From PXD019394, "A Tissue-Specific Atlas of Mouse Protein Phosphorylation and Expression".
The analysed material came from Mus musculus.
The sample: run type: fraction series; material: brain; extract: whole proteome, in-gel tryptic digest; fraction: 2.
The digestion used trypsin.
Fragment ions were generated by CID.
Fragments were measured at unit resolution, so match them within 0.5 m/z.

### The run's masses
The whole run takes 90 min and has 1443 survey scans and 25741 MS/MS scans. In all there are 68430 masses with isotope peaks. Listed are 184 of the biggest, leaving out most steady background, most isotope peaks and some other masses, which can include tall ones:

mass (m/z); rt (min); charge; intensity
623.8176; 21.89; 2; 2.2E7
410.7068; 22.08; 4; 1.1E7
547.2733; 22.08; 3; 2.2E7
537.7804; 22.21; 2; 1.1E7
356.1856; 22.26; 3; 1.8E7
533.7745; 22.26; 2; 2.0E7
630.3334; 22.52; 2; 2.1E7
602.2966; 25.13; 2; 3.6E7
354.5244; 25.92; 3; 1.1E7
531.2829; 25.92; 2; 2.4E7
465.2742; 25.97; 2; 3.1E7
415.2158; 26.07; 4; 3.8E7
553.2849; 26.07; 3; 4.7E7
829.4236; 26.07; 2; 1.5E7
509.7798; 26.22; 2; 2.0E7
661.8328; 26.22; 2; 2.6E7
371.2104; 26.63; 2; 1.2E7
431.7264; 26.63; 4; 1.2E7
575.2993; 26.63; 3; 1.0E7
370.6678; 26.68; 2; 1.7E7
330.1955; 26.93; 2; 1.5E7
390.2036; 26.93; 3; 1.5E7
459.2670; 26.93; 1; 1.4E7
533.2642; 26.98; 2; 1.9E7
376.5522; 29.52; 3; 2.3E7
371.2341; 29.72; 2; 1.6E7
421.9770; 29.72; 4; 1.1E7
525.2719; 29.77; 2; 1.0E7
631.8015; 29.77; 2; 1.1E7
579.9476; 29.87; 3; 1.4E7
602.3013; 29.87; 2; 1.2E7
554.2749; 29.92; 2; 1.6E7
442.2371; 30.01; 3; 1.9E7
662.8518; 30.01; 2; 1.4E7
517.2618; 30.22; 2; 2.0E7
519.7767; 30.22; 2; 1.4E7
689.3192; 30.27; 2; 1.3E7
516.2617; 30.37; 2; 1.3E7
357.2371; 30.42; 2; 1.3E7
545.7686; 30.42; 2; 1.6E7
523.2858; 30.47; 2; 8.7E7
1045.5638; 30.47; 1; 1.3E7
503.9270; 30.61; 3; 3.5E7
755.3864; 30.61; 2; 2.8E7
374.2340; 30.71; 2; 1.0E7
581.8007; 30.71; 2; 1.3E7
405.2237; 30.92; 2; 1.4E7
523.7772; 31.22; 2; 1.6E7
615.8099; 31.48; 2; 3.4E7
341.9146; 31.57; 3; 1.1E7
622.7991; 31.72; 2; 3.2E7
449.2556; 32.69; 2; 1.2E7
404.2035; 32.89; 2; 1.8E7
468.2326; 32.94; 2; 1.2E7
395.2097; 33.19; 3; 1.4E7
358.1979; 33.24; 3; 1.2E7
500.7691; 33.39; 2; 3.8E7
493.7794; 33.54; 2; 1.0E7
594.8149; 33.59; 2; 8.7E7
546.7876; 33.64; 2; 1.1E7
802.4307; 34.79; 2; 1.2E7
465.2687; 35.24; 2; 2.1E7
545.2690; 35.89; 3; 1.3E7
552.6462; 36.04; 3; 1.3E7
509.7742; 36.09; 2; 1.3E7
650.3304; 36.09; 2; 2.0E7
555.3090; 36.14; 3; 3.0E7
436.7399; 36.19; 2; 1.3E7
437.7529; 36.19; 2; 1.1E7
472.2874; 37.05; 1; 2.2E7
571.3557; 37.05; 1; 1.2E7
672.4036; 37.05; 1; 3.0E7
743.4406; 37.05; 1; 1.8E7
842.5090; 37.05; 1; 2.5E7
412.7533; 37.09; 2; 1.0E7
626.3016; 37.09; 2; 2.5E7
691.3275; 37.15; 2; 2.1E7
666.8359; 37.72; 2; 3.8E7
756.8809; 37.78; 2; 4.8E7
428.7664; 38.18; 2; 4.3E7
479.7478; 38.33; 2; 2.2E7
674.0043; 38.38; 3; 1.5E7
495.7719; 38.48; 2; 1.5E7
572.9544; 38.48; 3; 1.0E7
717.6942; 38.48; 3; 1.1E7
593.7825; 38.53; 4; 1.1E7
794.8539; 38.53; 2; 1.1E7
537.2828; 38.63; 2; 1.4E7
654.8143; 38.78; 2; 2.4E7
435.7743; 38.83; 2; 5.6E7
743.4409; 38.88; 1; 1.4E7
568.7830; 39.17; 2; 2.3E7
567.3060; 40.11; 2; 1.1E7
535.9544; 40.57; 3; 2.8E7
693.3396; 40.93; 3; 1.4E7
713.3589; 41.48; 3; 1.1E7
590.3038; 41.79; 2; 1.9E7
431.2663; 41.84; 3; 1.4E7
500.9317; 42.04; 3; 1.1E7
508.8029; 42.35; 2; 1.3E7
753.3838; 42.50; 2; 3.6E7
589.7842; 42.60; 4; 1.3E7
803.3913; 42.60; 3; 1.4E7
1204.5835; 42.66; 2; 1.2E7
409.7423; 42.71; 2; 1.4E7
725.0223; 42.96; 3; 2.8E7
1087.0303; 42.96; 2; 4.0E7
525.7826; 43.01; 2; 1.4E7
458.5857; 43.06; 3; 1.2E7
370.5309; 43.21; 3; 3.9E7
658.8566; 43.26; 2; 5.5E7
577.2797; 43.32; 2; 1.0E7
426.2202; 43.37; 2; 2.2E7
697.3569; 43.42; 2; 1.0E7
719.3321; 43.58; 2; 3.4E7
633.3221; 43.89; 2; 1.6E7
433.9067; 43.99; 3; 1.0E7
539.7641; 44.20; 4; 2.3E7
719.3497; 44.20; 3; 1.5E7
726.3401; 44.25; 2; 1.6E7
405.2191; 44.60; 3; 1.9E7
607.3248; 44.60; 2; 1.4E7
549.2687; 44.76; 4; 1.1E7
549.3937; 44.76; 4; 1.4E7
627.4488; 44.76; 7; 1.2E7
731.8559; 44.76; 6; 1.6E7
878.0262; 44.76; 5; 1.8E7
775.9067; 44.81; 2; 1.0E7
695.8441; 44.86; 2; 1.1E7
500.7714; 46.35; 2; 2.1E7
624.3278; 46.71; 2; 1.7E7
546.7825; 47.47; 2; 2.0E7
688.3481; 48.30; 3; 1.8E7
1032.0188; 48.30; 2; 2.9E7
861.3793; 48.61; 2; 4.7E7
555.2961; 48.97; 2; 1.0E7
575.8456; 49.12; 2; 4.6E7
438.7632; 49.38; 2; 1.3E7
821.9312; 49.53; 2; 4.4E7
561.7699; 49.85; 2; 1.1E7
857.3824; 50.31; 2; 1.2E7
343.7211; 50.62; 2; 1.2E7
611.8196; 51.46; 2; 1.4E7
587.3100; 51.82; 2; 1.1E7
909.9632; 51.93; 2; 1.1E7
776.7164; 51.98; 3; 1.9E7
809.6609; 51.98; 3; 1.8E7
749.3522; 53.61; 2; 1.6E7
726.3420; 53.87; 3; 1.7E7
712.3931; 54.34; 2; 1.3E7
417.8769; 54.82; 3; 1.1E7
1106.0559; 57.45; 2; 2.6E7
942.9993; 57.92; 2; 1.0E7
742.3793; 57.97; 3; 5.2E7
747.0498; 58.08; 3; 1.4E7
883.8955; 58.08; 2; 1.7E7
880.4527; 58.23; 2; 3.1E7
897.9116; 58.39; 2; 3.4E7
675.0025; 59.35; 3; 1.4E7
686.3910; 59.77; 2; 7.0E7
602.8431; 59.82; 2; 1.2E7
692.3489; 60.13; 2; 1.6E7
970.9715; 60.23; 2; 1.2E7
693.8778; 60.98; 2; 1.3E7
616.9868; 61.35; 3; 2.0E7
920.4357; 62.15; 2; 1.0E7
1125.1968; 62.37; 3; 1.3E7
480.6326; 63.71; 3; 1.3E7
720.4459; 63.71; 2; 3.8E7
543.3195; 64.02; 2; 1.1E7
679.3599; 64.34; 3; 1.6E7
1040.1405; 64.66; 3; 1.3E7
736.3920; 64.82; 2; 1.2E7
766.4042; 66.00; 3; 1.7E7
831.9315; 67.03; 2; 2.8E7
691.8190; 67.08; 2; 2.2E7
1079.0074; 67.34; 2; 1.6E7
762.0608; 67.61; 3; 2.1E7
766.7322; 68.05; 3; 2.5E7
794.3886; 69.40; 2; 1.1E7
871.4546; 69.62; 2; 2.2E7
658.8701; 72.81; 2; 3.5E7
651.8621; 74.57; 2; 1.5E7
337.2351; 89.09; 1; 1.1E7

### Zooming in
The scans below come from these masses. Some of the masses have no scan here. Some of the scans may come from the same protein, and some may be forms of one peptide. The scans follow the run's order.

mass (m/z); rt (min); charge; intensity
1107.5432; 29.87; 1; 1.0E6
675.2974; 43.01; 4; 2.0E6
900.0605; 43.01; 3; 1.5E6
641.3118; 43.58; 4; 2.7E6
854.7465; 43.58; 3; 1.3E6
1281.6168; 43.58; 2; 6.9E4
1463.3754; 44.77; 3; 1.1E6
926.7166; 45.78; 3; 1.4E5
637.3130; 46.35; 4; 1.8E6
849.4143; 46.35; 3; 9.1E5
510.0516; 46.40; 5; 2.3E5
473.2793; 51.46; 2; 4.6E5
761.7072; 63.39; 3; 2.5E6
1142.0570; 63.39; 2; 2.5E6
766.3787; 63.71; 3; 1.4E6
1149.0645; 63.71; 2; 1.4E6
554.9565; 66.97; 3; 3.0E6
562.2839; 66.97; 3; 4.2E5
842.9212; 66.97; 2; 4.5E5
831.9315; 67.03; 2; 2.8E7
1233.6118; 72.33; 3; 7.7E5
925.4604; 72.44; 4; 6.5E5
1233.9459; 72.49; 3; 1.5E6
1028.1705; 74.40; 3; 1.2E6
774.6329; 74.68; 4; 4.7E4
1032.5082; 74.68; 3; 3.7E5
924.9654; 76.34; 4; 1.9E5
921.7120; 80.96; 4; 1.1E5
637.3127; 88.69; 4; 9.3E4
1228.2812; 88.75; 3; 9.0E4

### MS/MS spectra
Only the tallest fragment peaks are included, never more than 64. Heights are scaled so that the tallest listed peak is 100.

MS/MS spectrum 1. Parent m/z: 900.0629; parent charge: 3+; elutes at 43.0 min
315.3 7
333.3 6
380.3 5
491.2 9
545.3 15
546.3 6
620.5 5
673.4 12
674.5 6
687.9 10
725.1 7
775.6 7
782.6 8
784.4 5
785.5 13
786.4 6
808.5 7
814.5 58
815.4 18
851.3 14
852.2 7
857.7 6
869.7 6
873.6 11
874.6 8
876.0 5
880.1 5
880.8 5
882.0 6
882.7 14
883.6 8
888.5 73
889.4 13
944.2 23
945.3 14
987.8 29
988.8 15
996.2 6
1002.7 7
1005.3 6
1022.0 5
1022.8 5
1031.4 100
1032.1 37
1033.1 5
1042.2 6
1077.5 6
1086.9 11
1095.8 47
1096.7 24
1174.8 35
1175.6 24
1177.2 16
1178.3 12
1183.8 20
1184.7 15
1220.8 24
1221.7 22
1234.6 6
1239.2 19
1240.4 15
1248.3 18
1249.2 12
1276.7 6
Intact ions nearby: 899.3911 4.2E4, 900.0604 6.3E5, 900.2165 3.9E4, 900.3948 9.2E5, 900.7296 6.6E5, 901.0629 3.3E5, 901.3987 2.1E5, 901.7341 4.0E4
Matched peaks: 333.3 y3, 491.2 b4-18, 545.3 y5, 546.3 y5 13C, 673.4 y6, 687.9 y19(3+), 782.6 y14(2+), 814.5 y22(3+), 873.6 y8, 874.6 y8 13C, 944.2 y17(2+), 987.8 y18(2+), 1002.7 y9, 1031.4 y19(2+), 1077.5 b19(2+), 1095.8 y20(2+), 1174.8 b21-18(2+), 1177.2 y21(2+), 1183.8 b21(2+), 1220.8 y22(2+), 1234.6 y11, 1239.2 b22-18(2+), 1248.3 b22(2+)
Top candidate: EESYESSGEHESLTMESLKPDEGK - very high, 99%
From: Microtubule-associated protein 2 (Map2, P20357)

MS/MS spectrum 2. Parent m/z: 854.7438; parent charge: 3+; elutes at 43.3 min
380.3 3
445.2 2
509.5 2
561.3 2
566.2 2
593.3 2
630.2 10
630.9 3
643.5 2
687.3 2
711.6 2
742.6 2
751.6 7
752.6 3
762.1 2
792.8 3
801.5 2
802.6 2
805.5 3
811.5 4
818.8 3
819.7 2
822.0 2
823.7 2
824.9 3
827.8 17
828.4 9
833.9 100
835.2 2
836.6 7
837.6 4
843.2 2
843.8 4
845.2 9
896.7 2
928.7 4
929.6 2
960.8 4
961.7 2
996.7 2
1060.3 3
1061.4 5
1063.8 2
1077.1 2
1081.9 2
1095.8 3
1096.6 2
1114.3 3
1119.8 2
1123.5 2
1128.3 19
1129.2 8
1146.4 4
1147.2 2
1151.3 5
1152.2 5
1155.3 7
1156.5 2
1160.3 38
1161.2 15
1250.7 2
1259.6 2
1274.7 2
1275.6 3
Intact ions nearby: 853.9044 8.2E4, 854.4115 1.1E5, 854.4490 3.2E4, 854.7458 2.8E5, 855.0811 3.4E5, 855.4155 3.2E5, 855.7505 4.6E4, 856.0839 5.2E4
Matched peaks: 630.2 b10(2+), 751.6 b12(2+), 824.9 b13(2+), 1061.4 y10, 1077.1 y19(2+), 1155.3 y20(2+), 1160.3 b20(2+), 1259.6 b10
Top candidate: RPRPHDEELEIEM[Oxidation]AAEAQAEPK - very high, 99%
From: Microtubule-associated protein 2 (Map2, P20357)

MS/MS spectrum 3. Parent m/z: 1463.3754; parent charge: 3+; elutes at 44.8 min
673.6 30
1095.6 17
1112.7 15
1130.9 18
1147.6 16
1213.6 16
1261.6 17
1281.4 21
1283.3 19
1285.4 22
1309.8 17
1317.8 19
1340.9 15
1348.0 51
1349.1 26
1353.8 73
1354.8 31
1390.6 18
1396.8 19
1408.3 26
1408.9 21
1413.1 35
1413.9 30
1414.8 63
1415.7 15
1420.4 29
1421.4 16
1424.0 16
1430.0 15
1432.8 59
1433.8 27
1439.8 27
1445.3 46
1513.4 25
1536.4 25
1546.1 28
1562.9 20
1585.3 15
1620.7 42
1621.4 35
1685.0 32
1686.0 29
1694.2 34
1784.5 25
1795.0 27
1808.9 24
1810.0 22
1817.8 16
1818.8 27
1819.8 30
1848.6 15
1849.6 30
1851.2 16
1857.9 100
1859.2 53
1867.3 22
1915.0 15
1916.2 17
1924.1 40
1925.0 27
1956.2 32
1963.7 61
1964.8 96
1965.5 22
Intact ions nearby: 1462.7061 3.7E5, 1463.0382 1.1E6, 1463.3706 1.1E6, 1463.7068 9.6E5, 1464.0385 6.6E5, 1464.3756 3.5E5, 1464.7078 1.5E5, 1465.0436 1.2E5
Matched peaks: 673.6 y6, 1112.7 y10-18, 1147.6 b10, 1261.6 y11, 1317.8 b12, 1348.0 b24(2+), 1353.8 y36(3+), 1413.1 b25(2+), 1414.8 b13-18, 1415.7 b13-18 13C, 1430.0 y38(3+), 1432.8 b13, 1433.8 b13 13C, 1562.9 y14, 1620.7 y29(2+), 1685.0 y30(2+), 1784.5 b32-18(2+), 1817.8 y32(2+), 1818.8 b16, 1819.8 b16 13C, 1848.6 b33-18(2+), 1867.3 y33(2+), 1963.7 b35(2+)
Top candidate: VTKPDLVHQEAVDKEESYESSGEHESLTMESLKPDEGKK at M+2 - low, 60%; or VTKPDLVHQ[Deamidated]EAVDKEESYESSGEHESLTMESLKPDEGKK at M+1 - very low, 30%
Either deamidation, or the instrument picked a heavier isotope.
From: Microtubule-associated protein 2 (Map2, P20357)

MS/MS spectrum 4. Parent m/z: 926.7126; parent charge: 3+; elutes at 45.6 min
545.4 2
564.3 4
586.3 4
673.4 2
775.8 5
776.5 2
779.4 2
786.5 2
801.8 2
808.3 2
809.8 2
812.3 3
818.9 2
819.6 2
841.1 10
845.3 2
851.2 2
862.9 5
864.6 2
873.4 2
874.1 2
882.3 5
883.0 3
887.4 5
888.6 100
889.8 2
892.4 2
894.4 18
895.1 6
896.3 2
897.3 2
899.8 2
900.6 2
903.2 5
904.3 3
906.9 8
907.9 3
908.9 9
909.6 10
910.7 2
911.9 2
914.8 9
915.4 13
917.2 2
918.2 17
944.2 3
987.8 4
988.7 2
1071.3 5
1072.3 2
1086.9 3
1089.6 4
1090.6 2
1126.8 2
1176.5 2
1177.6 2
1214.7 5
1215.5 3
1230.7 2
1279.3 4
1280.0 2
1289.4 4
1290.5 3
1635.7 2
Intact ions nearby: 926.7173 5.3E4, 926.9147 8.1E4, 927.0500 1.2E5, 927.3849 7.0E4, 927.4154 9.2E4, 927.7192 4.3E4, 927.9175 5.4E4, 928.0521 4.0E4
Matched peaks: 545.4 y5, 841.1 y22(3+), 873.4 y8, 888.6 b15(2+), 894.4 prec-98(3+), 915.4 y16(2+), 1071.3 y19(2+)
Top candidate: EESYES[Phospho]SGEHESLTMESLKPDEGK - low, 45%; or EES[Phospho]YESSGEHESLTMESLKPDEGK - very low, 35%; or EESYESS[Phospho]GEHESLTMESLKPDEGK - very low, 10%
The peaks do not settle the modification site.
From: Microtubule-associated protein 2 (Map2, P20357)

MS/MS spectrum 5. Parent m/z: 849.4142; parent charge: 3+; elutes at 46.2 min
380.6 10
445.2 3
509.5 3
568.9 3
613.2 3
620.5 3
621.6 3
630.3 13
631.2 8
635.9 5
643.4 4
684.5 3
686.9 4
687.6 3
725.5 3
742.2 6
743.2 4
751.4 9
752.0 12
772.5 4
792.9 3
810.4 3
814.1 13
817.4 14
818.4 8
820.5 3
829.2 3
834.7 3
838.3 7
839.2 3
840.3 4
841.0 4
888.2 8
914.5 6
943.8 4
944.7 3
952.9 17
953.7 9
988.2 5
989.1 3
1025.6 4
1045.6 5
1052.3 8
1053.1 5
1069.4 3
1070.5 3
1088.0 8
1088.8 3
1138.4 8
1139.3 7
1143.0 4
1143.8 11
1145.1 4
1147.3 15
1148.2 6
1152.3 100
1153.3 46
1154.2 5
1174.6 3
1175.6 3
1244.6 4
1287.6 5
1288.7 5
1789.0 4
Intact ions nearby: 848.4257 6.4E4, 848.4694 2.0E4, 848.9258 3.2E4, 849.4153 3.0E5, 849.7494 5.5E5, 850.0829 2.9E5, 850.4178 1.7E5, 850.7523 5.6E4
Against scan 2, the neutral mass is about 15.99 Da lighter. Recurring here: that scan's b10(2+) and b12(2+). Moved by the same mass, divided by the ion's charge: that scan's b13(2+) to 817.4, b20(2+) to 1152.3, y10 to 1045.6, y20(2+) to 1147.3.
Matched peaks: 380.6 b6(2+), 509.5 b8(2+), 630.3 b10(2+), 643.4 y6, 686.9 b11(2+), 751.4 b12(2+), 772.5 y7, 817.4 b13(2+), 914.5 y9, 952.9 b16(2+), 988.2 b17(2+), 1045.6 y10, 1052.3 b18(2+), 1138.4 y20-18(2+) or y20-17(2+), 1147.3 y20(2+), 1152.3 b20(2+), 1174.6 y11, 1175.6 y11 13C, 1287.6 y12, 1288.7 y12 13C
Top candidate: RPRPHDEELEIEMAAEAQAEPK - very high, 99%
From: Microtubule-associated protein 2 (Map2, P20357)

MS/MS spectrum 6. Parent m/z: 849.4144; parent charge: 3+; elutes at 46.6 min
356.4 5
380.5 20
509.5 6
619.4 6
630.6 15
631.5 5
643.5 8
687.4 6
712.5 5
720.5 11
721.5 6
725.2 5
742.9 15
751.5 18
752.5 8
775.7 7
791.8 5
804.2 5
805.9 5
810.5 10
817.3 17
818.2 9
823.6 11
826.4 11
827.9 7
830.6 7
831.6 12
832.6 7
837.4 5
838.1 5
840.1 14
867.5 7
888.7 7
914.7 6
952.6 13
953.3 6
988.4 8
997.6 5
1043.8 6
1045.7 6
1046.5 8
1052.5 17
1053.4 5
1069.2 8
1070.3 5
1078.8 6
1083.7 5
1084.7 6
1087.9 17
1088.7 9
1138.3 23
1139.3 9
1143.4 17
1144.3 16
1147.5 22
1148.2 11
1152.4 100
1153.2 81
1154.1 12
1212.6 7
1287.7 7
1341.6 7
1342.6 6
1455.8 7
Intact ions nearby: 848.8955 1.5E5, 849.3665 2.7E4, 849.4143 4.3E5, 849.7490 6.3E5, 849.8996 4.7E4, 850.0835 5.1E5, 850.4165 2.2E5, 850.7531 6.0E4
The same precursor as scan 5 and at about the same time. The peaks in common include that scan's b10(2+), b12(2+), b13(2+), b17(2+), b20(2+), y6, y12 and y20(2+).
Matched peaks: 380.5 b6(2+), 509.5 b8(2+), 630.6 b10(2+), 643.5 y6, 751.5 b12(2+), 817.3 b13(2+), 826.4 y8-17, 988.4 b17(2+), 1069.2 y19(2+), 1087.9 b19(2+), 1138.3 y20-18(2+), 1143.4 b20-18(2+) or b20-17(2+), 1147.5 y20(2+), 1152.4 b20(2+), 1287.7 y12
Top candidate: RPRPHDEELEIEMAAEAQAEPK - very high, 99%
From: Microtubule-associated protein 2 (Map2, P20357)

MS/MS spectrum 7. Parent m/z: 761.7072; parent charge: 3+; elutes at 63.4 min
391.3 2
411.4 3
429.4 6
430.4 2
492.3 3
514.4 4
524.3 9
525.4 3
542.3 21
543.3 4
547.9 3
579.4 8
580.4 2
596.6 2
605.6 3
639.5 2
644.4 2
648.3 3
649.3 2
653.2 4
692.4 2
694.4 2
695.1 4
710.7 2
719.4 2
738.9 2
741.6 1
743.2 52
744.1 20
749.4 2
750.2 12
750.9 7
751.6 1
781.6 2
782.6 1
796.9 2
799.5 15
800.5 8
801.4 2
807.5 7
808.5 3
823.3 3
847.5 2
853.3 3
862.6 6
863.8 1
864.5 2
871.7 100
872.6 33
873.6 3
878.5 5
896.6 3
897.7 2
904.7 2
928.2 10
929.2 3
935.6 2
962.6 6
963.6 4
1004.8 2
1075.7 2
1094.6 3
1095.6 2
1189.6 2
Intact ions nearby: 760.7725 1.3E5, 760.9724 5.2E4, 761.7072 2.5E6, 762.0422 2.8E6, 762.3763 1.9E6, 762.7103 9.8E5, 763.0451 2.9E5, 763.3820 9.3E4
Matched peaks: 411.4 b4-18, 429.4 b4, 430.4 b4 13C, 492.3 y4, 514.4 a5, 524.3 b5-18, 525.4 b5-18 13C, 542.3 b5, 543.3 b5 13C, 547.9 y10(2+), 579.4 y5, 580.4 y5 13C, 692.4 y6, 743.2 y14(2+), 781.6 b7-18, 782.6 b7-18 13C, 799.5 b7, 800.5 b7 13C, 807.5 y7, 808.5 y7 13C, 871.7 y16(2+), 928.2 y17(2+), 1094.6 y10, 1095.6 y10 13C, 1189.6 b11
Top candidate: LSVEIPC[Carbamidomethyl]PPPVSEADLSTDEK - very high, 99%
From: Microtubule-associated protein 2 (Map2, P20357)

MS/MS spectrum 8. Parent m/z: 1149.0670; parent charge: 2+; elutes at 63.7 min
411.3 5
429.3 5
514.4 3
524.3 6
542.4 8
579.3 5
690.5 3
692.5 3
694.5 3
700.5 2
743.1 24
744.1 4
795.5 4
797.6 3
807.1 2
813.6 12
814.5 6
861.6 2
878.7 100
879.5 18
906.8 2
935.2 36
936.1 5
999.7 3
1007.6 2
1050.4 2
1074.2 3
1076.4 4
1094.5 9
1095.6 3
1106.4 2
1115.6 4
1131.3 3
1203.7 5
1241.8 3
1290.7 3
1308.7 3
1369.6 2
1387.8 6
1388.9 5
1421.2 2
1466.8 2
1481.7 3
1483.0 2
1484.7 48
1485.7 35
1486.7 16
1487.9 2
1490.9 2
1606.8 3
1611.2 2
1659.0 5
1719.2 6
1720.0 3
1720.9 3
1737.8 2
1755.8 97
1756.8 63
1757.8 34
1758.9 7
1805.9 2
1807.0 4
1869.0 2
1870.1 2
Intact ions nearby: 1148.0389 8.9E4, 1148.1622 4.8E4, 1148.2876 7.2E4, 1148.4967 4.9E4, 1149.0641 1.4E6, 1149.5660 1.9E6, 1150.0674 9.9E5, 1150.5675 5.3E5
Compared with scan 7, this peptide measures about 14.02 Da heavier. Recurring here: that scan's b4, b5, y5, y6, y10 and y14(2+). Moved by the same mass, divided by the ion's charge: that scan's b7 to 813.6, b11 to 1203.7, y17(2+) to 935.2.
Matched peaks: 411.3 b4-18, 429.3 b4, 514.4 a5, 524.3 b5-18, 542.4 b5, 579.3 y5, 692.5 y6, 694.5 y13(2+), 743.1 y14(2+), 795.5 b7-18, 813.6 b7, 814.5 b7 13C, 861.6 y8-17, 878.7 y8 or y16(2+), 935.2 y17(2+), 999.7 y18(2+), 1094.5 y10, 1095.6 y10 13C, 1203.7 b11, 1387.8 y13, 1388.9 y13 13C, 1466.8 y14-18, 1484.7 y14, 1485.7 y14 13C, 1490.9 b14, 1659.0 y15, 1737.8 y16-18, 1755.8 y16, 1756.8 y16 13C, 1805.9 b17, 1869.0 y17, 1870.1 y17 13C
Top candidate: LSVEIPC[Propionamide]PPPVSEADLSTDEK - high, 90%
From: Microtubule-associated protein 2 (Map2, P20357)

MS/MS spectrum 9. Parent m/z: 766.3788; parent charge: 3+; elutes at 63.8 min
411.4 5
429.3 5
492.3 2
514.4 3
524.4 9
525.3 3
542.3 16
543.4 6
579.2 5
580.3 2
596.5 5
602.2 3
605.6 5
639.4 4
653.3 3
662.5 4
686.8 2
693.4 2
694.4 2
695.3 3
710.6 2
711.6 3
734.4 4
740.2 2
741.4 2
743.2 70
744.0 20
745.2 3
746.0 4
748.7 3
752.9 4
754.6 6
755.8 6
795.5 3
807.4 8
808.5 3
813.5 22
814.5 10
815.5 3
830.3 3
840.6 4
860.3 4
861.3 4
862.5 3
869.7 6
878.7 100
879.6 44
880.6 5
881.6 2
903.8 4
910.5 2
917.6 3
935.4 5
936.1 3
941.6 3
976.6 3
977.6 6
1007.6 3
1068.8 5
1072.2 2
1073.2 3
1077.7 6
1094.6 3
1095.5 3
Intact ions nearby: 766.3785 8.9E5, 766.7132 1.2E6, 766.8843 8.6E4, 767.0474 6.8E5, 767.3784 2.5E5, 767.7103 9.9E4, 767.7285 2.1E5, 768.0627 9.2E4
The same neutral mass as scan 8, in a different charge state and at about the same time. The peaks in common include that scan's b4, b5, b7, y5, y10 and y14(2+).
Matched peaks: 429.3 b4, 492.3 y4, 524.4 b5-18, 525.3 b5-18 13C, 542.3 b5, 543.4 b5 13C, 579.2 y5, 580.3 y5 13C, 639.4 b6, 743.2 y14(2+), 795.5 b7-18, 807.4 y7, 808.5 y7 13C, 813.5 b7, 814.5 b7 13C, 878.7 y16(2+), 910.5 b8, 1094.6 y10, 1095.5 y10 13C
Top candidate: LSVEIPC[Propionamide]PPPVSEADLSTDEK - high, 90%
From: Microtubule-associated protein 2 (Map2, P20357)

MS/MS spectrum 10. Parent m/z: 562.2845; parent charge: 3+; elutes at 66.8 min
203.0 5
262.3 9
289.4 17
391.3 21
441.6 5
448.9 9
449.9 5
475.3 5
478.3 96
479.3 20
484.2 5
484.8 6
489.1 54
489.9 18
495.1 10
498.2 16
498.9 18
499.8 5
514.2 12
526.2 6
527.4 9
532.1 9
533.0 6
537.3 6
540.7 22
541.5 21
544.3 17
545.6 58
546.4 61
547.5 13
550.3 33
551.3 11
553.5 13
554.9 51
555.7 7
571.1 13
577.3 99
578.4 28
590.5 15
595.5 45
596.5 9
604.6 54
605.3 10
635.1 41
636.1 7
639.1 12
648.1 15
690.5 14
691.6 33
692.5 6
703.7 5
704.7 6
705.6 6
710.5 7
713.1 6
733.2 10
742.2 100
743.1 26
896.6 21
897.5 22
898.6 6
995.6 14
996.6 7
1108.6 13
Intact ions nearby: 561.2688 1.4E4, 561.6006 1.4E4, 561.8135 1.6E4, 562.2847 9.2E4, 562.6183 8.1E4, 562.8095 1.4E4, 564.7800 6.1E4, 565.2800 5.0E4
Matched peaks: 203.0 b2, 262.3 y2, 289.4 y5(2+), 391.3 y3, 441.6 b8(2+), 478.3 y4, 479.3 y4 13C, 498.2 b9(2+), 514.2 y9(2+), 527.4 b5-18, 554.9 b10(2+), 571.1 y10(2+), 577.3 y5, 578.4 y5 13C, 595.5 b11-18(2+), 604.6 b11(2+), 635.1 y11(2+), 639.1 b12-18(2+), 648.1 b12(2+), 690.5 y6, 691.6 y12(2+), 733.2 y13-18(2+), 742.2 y13(2+), 995.6 b9, 996.6 b9 13C, 1108.6 b10
Top candidate: SDTLQISDLLVSESR with a sodium ion in place of a proton (+21.982 Da) (unlocalised) - high, 90%
From: Microtubule-associated protein 2 (Map2, P20357)

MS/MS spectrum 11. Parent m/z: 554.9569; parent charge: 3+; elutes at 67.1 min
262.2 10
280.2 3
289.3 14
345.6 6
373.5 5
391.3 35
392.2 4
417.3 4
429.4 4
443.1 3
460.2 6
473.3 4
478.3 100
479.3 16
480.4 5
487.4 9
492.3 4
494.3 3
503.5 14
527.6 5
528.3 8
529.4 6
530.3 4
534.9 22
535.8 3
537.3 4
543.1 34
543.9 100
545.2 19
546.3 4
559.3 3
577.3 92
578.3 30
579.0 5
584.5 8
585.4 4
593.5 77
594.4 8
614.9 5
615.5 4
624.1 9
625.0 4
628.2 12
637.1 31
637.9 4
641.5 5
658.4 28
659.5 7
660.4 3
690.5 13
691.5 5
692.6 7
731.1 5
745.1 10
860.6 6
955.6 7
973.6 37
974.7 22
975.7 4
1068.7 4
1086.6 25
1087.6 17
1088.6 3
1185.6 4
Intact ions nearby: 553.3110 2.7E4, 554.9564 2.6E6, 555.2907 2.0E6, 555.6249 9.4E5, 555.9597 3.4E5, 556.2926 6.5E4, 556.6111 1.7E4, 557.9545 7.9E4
Relative to scan 10, the neutral mass is about 21.98 Da lighter. Shared peaks include that scan's y2, y3, y4, y5, y5(2+) and y6. Shifted by that mass, divided by the ion's charge: that scan's b9 to 973.6, b9(2+) to 487.4, b10 to 1086.6, b10(2+) to 543.9, b11(2+) to 593.5.
Matched peaks: 262.2 y2, 289.3 y5(2+), 391.3 y3, 392.2 y3 13C, 417.3 b4, 478.3 y4, 479.3 y4 13C, 487.4 b9(2+), 503.5 y9(2+), 528.3 b5-17, 534.9 b10-18(2+), 543.9 b10(2+), 559.3 y5-18, 577.3 y5, 578.3 y5 13C, 584.5 b11-18(2+), 593.5 b11(2+), 614.9 y11-18(2+), 624.1 y11(2+), 628.2 b12-18(2+), 637.1 b12(2+), 658.4 b6, 659.5 b6 13C, 690.5 y6, 691.5 y6 13C, 692.6 b13-18(2+), 731.1 y13(2+), 745.1 b14(2+), 860.6 b8, 955.6 b9-18, 973.6 b9, 974.7 b9 13C, 1086.6 b10, 1087.6 b10 13C, 1185.6 b11
Top candidate: SDTLQISDLLVSESR - very high, 99%
From: Microtubule-associated protein 2 (Map2, P20357)

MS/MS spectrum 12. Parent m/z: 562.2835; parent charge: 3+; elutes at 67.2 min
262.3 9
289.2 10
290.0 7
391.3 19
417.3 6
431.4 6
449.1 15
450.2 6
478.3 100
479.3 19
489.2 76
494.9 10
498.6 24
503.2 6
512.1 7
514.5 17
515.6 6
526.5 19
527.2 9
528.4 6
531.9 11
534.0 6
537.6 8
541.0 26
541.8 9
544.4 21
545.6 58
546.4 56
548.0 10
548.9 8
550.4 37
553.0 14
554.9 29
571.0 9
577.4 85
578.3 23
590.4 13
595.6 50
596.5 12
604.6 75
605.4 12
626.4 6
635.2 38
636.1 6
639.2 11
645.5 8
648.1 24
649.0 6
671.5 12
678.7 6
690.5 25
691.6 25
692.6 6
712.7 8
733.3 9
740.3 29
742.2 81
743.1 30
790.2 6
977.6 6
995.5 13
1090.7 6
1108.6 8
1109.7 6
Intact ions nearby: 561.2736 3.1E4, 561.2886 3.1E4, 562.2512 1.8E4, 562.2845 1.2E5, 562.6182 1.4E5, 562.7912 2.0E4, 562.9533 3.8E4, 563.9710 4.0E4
Same precursor as scan 10 and at about the same time. The peaks in common include that scan's y4, y5, y5(2+), y6, y9(2+), y10(2+), y11(2+) and y13(2+).
Matched peaks: 262.3 y2, 289.2 y5(2+), 391.3 y3, 417.3 b4, 478.3 y4, 479.3 y4 13C, 489.2 b9-18(2+), 498.6 b9(2+), 514.5 y9(2+), 554.9 b10(2+), 571.0 y10(2+), 577.4 y5, 578.3 y5 13C, 595.6 b11-18(2+), 604.6 b11(2+), 635.2 y11(2+), 648.1 b12(2+), 690.5 y6, 712.7 b13(2+), 742.2 y13(2+), 977.6 b9-18, 995.5 b9, 1108.6 b10, 1109.7 b10 13C
Top candidate: SDTLQISDLLVSESR with a sodium ion in place of a proton (+21.982 Da) (unlocalised) - high, 90%
From: Microtubule-associated protein 2 (Map2, P20357)

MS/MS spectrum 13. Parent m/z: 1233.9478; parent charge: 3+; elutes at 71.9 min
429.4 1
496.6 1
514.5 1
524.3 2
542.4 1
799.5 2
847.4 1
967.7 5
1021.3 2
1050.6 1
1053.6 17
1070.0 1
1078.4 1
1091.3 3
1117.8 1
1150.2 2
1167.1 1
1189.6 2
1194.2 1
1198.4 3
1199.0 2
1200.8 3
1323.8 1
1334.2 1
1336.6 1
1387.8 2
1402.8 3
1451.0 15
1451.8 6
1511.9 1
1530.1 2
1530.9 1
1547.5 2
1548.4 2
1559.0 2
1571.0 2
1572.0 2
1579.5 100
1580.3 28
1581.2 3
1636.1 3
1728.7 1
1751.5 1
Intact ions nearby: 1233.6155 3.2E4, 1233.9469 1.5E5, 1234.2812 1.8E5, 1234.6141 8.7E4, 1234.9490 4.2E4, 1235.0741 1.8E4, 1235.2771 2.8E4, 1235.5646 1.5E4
Matched peaks: 524.3 b5-18, 799.5 b7, 967.7 y26(3+), 1053.6 y28(3+), 1091.3 y29(3+), 1451.0 y26(2+), 1579.5 y28(2+), 1636.1 y29(2+)
Top candidate: LSVEIPC[Carbamidomethyl]PPPVSEADLSTDEKGEVQM[Oxidation]EFIQLPK at M+1 - very low, 25%; or LSVEIPC[Carbamidomethyl]PPPVSEADLSTDEKGEVQ[Deamidated]M[Oxidation]EFIQLPK - very low, 20%; or LSVEIPC[Carbamidomethyl]PPPVSEADLSTDEKGEVQM[Oxidation]EFIQ[Deamidated]LPK - very low, 10%; or something unlisted - low, 45%
From: Microtubule-associated protein 2 (Map2, P20357), if the peptide is right

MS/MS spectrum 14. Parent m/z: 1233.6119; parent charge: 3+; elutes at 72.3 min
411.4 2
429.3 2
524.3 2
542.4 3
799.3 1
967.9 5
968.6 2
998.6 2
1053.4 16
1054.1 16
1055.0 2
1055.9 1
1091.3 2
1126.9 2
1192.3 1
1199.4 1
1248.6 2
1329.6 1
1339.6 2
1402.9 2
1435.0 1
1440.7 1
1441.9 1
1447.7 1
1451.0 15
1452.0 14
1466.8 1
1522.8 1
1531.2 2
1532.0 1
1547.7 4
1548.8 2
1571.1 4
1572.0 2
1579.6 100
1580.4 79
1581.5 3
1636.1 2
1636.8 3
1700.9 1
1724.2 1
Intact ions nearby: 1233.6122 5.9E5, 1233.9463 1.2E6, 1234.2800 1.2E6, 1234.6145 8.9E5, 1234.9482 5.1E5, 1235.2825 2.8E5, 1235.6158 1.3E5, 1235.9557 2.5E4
Relative to scan 7, this peptide measures about 1415.71 Da heavier. Shared peaks include that scan's b5. Moved by the same mass, divided by the ion's charge: that scan's y14(2+) to 1451.0 (y26(2+) here), y16(2+) to 1579.6 (y28(2+) here), y17(2+) to 1636.1 (y29(2+) here).
Matched peaks: 542.4 b5, 967.9 y26(3+), 1053.4 y28(3+), 1054.1 y18(2+), 1091.3 y29(3+), 1339.6 b25(2+), 1451.0 y26(2+), 1531.2 y27(2+), 1579.6 y28(2+), 1636.1 y29(2+)
Top candidate: LSVEIPC[Carbamidomethyl]PPPVSEADLSTDEKGEVQM[Oxidation]EFIQLPK - high, 90%
From: Microtubule-associated protein 2 (Map2, P20357)

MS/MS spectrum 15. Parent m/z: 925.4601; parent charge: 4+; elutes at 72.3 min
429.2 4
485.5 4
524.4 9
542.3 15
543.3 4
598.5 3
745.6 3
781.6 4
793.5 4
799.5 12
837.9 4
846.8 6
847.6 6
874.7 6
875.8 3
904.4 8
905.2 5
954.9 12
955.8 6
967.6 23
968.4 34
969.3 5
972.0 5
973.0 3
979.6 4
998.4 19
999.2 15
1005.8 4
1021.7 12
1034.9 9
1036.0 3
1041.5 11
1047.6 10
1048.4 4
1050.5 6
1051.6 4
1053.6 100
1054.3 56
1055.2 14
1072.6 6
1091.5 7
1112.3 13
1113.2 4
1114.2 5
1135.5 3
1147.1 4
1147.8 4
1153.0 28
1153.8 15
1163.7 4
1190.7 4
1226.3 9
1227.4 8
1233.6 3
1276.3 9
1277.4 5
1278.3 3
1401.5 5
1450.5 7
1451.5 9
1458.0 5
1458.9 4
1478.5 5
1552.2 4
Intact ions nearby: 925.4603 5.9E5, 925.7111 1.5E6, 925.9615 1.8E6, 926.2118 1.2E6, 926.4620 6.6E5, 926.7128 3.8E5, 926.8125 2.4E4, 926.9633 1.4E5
Same neutral mass as scan 14, at another charge and at about the same time. Shared peaks include that scan's b5, y26(3+) and y28(3+).
Matched peaks: 429.2 b4, 485.5 y4, 524.4 b5-18, 542.3 b5, 543.3 b5 13C, 598.5 y5, 745.6 y6, 799.5 b7, 874.7 y7, 875.8 y7 13C, 954.9 y16(2+), 967.6 y26(3+), 998.4 y17(2+), 1021.7 y8, 1053.6 y28(3+), 1072.6 b10-18, 1112.3 y19(2+), 1147.8 y20(2+), 1153.0 b22-18(2+) or b22-17(2+), 1226.3 b23(2+)
Top candidate: LSVEIPC[Carbamidomethyl]PPPVSEADLSTDEKGEVQM[Oxidation]EFIQLPK - very high, 99%
From: Microtubule-associated protein 2 (Map2, P20357)

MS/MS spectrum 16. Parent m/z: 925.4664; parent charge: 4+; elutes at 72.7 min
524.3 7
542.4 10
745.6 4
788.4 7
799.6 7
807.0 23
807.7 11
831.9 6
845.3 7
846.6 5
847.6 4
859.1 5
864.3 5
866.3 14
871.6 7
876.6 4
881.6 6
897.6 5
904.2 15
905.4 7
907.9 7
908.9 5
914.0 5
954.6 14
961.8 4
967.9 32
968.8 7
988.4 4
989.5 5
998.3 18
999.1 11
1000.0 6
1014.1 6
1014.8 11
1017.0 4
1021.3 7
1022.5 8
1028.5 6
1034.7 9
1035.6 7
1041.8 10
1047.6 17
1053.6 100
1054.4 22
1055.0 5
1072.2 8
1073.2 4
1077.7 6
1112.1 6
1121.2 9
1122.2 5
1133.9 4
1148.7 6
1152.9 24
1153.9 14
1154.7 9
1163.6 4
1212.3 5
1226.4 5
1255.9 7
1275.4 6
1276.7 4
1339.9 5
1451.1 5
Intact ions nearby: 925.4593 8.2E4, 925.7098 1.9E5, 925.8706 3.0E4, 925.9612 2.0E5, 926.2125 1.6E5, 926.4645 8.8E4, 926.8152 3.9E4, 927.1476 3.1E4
Same neutral mass as scan 14, at another charge and at about the same time. Recurring here: that scan's b5, b25(2+), y26(3+) and y28(3+).
Matched peaks: 524.3 b5-18, 542.4 b5, 745.6 y6, 799.6 b7, 904.2 y15(2+), 954.6 y16(2+), 967.9 y26(3+), 998.3 y17(2+), 1053.6 y28(3+), 1112.1 y19(2+), 1212.3 y21(2+), 1255.9 y22(2+), 1276.7 b12, 1339.9 b25(2+)
Top candidate: LSVEIPC[Carbamidomethyl]PPPVSEADLSTDEKGEVQM[Oxidation]EFIQLPK - high, 90%
From: Microtubule-associated protein 2 (Map2, P20357)

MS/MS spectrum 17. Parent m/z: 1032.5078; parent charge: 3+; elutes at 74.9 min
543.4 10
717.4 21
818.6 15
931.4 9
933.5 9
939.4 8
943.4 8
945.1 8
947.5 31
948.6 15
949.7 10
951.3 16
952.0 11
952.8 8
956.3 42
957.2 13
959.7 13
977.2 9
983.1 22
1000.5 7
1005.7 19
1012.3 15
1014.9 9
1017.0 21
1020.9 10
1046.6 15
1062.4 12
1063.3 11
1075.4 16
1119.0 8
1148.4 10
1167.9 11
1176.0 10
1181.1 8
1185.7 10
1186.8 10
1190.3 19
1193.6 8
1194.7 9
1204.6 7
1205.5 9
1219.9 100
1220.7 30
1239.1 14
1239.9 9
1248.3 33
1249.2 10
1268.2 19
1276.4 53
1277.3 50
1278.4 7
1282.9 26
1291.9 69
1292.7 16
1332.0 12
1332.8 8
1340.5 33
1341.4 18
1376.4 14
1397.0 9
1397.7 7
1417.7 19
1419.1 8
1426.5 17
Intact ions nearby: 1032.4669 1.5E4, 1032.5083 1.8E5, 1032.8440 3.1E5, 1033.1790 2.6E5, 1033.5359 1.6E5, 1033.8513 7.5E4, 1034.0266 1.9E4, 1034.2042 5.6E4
Against scan 11, this peptide measures about 1432.65 Da heavier. Recurring here: scan 11's b11. Shifted by that mass, divided by the ion's charge: that scan's y5(2+) to 1005.7 (y17(2+) here), y9(2+) to 1219.9 (y21(2+) here), y11(2+) to 1340.5 (y23(2+) here).
Matched peaks: 543.4 y5, 717.4 y6, 818.6 y7, 947.5 y8, 948.6 y8 13C, 952.0 b17(2+), 956.3 y16(2+), 1005.7 y17(2+), 1046.6 y9, 1062.4 y18(2+), 1075.4 b19(2+), 1119.0 y19(2+), 1176.0 y20(2+), 1181.1 b21-18(2+), 1185.7 b11, 1190.3 b21(2+), 1193.6 y10, 1219.9 y21(2+), 1276.4 y22(2+), 1340.5 y23(2+), 1397.0 y24(2+), 1419.1 b25(2+)
Top candidate: SDTLQISDLLVSESREEFVETC[Propionamide]PGELK - high, 90%
From: Microtubule-associated protein 2 (Map2, P20357)

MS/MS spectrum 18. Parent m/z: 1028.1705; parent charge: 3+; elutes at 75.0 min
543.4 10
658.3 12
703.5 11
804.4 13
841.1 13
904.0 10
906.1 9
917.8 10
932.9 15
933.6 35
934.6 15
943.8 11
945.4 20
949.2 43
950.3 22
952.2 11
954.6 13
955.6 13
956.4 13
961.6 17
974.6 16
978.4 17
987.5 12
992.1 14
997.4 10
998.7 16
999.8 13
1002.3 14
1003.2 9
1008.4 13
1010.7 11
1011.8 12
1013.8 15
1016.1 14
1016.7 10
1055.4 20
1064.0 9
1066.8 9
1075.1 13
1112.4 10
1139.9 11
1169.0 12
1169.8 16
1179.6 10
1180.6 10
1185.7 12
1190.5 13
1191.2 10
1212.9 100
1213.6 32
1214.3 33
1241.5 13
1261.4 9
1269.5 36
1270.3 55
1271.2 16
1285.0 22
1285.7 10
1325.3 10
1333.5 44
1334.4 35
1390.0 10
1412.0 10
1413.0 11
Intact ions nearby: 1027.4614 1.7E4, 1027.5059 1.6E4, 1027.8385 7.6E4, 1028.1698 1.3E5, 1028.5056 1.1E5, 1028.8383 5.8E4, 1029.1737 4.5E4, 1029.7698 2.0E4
Matched peaks: 543.4 y5, 658.3 b6, 703.5 y6, 804.4 y7, 841.1 y14(2+), 933.6 y8, 934.6 y8 13C, 949.2 y16(2+), 952.2 b17(2+), 955.6 b9-18, 998.7 y17(2+), 1055.4 y18(2+), 1075.1 b19(2+), 1139.9 b20(2+), 1169.0 y20(2+), 1179.6 y10, 1185.7 b11, 1212.9 y21(2+), 1269.5 y22(2+), 1270.3 b22(2+), 1333.5 y23(2+), 1390.0 y24(2+), 1412.0 b25(2+)
Top candidate: SDTLQISDLLVSESREEFVETC[Carbamidomethyl]PGELK at M+1 - moderate, 75%; or something unlisted - very low, 25%
From: Microtubule-associated protein 2 (Map2, P20357), if the peptide is right

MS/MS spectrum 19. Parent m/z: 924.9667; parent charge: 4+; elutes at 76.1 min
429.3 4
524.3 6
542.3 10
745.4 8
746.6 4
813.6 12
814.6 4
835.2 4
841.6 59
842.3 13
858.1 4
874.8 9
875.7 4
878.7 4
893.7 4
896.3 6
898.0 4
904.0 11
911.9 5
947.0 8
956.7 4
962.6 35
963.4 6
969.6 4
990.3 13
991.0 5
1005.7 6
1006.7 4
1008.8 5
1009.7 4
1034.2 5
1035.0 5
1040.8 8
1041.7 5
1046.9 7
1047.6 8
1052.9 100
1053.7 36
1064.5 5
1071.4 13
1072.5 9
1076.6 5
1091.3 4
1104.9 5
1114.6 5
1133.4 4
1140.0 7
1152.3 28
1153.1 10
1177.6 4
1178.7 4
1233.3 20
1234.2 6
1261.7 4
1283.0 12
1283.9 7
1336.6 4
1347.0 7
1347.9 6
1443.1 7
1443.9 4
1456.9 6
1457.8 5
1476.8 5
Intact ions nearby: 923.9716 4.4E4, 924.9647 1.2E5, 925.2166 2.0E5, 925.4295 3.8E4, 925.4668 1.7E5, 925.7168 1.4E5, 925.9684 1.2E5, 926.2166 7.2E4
Matched peaks: 429.3 b4, 524.3 b5-18, 542.3 b5, 745.4 y6, 813.6 b7, 814.6 b7 13C, 874.8 y7, 875.7 y7 13C, 962.6 y26(3+), 990.3 y17(2+), 1005.7 y8, 1006.7 y8 13C, 1052.9 y28(3+), 1233.3 b23(2+), 1283.0 b24(2+), 1476.8 b27(2+)
Top candidate: LSVEIPC[Propionamide]PPPVSEADLSTDEKGEVQMEFIQLPK - very low, 35%; or something unlisted - moderate, 65%
From: Microtubule-associated protein 2 (Map2, P20357), if the peptide is right

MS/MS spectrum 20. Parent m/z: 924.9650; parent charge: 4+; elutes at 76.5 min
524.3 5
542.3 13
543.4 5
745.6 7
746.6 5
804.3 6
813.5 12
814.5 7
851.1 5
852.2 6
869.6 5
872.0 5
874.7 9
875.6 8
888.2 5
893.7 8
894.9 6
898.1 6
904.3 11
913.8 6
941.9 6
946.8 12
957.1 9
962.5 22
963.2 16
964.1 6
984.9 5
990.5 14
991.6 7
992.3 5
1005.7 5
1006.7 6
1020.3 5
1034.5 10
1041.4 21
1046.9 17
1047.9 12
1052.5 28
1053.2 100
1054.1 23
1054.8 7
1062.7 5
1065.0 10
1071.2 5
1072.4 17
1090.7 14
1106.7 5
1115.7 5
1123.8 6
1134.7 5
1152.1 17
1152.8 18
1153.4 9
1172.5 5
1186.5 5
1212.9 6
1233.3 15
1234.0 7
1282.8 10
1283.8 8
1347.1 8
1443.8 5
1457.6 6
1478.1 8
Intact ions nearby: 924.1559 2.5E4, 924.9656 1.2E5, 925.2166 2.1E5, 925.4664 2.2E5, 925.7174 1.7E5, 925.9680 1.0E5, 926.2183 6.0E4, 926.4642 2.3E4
Matched peaks: 524.3 b5-18, 542.3 b5, 543.4 b5 13C, 745.6 y6, 813.5 b7, 814.5 b7 13C, 874.7 y7, 946.8 y16(2+), 962.5 y26(3+), 990.5 y17(2+), 1005.7 y8, 1046.9 y18(2+), 1090.7 y29(3+), 1115.7 y9-18, 1233.3 b23(2+), 1282.8 b24(2+), 1347.1 b25(2+)
Top candidate: LSVEIPC[Propionamide]PPPVSEADLSTDEKGEVQMEFIQLPK - very low, 35%; or something unlisted - moderate, 65%
From: Microtubule-associated protein 2 (Map2, P20357), if the peptide is right

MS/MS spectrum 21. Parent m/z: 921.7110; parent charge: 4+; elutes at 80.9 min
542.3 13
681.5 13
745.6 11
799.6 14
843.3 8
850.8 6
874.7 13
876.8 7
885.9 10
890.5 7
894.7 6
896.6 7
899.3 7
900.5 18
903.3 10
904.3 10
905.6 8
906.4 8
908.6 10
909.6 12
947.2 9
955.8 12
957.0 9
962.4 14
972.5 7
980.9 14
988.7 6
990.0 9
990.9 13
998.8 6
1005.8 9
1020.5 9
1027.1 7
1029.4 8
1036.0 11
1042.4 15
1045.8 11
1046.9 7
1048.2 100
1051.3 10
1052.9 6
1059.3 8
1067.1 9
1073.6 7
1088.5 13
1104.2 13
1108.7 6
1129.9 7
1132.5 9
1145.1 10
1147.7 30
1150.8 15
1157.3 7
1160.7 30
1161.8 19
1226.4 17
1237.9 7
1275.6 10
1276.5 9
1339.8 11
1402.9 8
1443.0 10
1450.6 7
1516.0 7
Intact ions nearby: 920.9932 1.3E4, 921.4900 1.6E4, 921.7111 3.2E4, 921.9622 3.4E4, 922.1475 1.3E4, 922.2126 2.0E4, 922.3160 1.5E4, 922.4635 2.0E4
Matched peaks: 542.3 b5, 681.5 y11(2+), 745.6 y6, 799.6 b7, 874.7 y7, 962.4 y26(3+), 988.7 y8-17, 990.0 y17(2+), 1005.8 y8, 1048.2 y28(3+), 1104.2 y19(2+), 1226.4 b23(2+), 1275.6 b24(2+), 1339.8 b25(2+), 1443.0 y26(2+)
Top candidate: LSVEIPC[Carbamidomethyl]PPPVSEADLSTDEKGEVQMEFIQLPK at M+1 - high, 85%; or something unlisted - very low, 15%
From: Microtubule-associated protein 2 (Map2, P20357)

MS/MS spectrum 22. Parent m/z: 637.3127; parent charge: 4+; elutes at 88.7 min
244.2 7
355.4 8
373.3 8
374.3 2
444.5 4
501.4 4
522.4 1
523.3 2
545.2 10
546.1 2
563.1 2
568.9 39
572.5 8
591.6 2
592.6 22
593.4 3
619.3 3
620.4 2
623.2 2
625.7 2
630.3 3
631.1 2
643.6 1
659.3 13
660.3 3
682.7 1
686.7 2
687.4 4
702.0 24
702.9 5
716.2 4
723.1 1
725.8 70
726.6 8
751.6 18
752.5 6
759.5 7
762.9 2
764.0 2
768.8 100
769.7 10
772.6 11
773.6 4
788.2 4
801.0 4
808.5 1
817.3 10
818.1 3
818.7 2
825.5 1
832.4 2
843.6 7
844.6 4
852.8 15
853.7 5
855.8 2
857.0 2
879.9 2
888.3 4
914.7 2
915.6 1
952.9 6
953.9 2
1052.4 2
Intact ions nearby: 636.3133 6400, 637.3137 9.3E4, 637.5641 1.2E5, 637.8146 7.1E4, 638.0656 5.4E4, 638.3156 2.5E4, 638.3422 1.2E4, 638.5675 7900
Same neutral mass as scan 5, in a different charge state, but 42 min later. Shared peaks include scan 5's b12(2+), b13(2+), b18(2+), y7 and y9.
Matched peaks: 244.2 y2, 373.3 y3, 374.3 y3 13C, 444.5 y4, 523.3 y10(2+), 545.2 b13(3+), 568.9 b14(3+), 572.5 y5, 592.6 b15(3+), 659.3 b17(3+), 702.0 b18(3+), 725.8 b19(3+), 751.6 b12(2+), 759.5 b6, 768.8 b20(3+), 772.6 y7, 773.6 y7 13C, 817.3 b13(2+), 852.8 b14(2+), 914.7 y9, 915.6 y9 13C, 1052.4 b18(2+)
Top candidate: RPRPHDEELEIEMAAEAQAEPK - very high, 99%
From: Microtubule-associated protein 2 (Map2, P20357)

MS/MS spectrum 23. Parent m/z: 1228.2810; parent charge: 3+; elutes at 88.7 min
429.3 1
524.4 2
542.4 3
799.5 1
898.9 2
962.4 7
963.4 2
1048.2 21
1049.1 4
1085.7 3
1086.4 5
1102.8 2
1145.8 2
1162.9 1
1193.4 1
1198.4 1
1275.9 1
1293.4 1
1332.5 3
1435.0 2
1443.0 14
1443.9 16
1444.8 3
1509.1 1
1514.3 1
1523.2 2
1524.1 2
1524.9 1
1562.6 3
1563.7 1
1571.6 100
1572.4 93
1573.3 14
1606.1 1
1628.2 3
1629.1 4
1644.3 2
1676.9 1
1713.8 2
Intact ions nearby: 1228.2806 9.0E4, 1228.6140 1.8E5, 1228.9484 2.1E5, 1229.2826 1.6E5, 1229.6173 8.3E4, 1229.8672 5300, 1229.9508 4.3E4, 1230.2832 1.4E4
Against scan 15, this peptide measures about 15.99 Da lighter. Recurring here: that scan's b5. Shifted by that mass, divided by the ion's charge: scan 15's y26(3+) to 962.4, y28(3+) to 1048.2.
Matched peaks: 542.4 b5, 962.4 y26(3+), 1048.2 y28(3+), 1085.7 y29(3+), 1443.0 y26(2+), 1571.6 y28(2+), 1628.2 y29(2+)
Top candidate: LSVEIPC[Carbamidomethyl]PPPVSEADLSTDEKGEVQMEFIQLPK - low, 60%; or something unlisted - low, 40%
From: Microtubule-associated protein 2 (Map2, P20357), if the peptide is right

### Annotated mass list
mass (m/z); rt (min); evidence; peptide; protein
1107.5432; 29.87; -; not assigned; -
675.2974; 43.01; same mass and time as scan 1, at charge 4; EESYESSGEHESLTMESLKPDEGK; Map2
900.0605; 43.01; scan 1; EESYESSGEHESLTMESLKPDEGK; Map2
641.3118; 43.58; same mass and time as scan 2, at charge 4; RPRPHDEELEIEM[Oxidation]AAEAQAEPK; Map2
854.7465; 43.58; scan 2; RPRPHDEELEIEM[Oxidation]AAEAQAEPK; Map2
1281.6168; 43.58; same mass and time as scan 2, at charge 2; RPRPHDEELEIEM[Oxidation]AAEAQAEPK; Map2
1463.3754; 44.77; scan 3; VTKPDLVHQEAVDKEESYESSGEHESLTMESLKPDEGKK at M+2 (uncertain); Map2
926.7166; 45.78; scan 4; EESYES[Phospho]SGEHESLTMESLKPDEGK (site uncertain); Map2
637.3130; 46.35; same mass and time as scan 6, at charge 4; RPRPHDEELEIEMAAEAQAEPK; Map2
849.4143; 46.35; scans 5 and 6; RPRPHDEELEIEMAAEAQAEPK; Map2
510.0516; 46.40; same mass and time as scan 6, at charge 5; RPRPHDEELEIEMAAEAQAEPK; Map2
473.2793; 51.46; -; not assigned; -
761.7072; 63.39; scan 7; LSVEIPC[Carbamidomethyl]PPPVSEADLSTDEK; Map2
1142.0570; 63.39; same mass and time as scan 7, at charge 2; LSVEIPC[Carbamidomethyl]PPPVSEADLSTDEK; Map2
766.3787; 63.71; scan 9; LSVEIPC[Propionamide]PPPVSEADLSTDEK; Map2
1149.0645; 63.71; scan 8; LSVEIPC[Propionamide]PPPVSEADLSTDEK; Map2
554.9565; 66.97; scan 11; SDTLQISDLLVSESR; Map2
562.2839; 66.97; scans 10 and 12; SDTLQISDLLVSESR with a sodium ion in place of a proton (+21.982 Da) (unlocalised); Map2
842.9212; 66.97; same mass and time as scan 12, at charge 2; SDTLQISDLLVSESR, carrying a sodium ion in place of a proton (+21.982 Da) at an undetermined site; Map2
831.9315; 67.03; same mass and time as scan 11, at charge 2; SDTLQISDLLVSESR; Map2
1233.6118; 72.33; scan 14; LSVEIPC[Carbamidomethyl]PPPVSEADLSTDEKGEVQM[Oxidation]EFIQLPK; Map2
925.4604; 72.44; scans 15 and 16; LSVEIPC[Carbamidomethyl]PPPVSEADLSTDEKGEVQM[Oxidation]EFIQLPK; Map2
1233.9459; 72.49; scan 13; LSVEIPC[Carbamidomethyl]PPPVSEADLSTDEKGEVQM[Oxidation]EFIQLPK at M+1 (only a guess); Map2, if the peptide is right
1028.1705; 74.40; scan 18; SDTLQISDLLVSESREEFVETC[Carbamidomethyl]PGELK at M+1 (uncertain); Map2, if the peptide is right
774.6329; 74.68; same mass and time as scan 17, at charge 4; SDTLQISDLLVSESREEFVETC[Propionamide]PGELK; Map2
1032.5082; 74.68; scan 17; SDTLQISDLLVSESREEFVETC[Propionamide]PGELK; Map2
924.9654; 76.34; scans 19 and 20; LSVEIPC[Propionamide]PPPVSEADLSTDEKGEVQMEFIQLPK (only a guess); Map2, if the peptide is right
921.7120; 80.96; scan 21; LSVEIPC[Carbamidomethyl]PPPVSEADLSTDEKGEVQMEFIQLPK at M+1; Map2
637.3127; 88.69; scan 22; RPRPHDEELEIEMAAEAQAEPK; Map2
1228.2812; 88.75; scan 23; LSVEIPC[Carbamidomethyl]PPPVSEADLSTDEKGEVQMEFIQLPK (uncertain); Map2, if the peptide is right

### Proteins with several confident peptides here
- Scans 1, 2, 3, 4, 5, 6, 7, 8, 9, 10, 11, 12, 14, 15, 16, 17, 21 and 22: 7 peptides of Microtubule-associated protein 2 (Map2, P20357). These scans cover residues 1120-1158, 1175-1207, 1258-1284 and 1328-1349 of its 1828 residues. Scans 13, 18, 19, 20 and 23 may belong here too.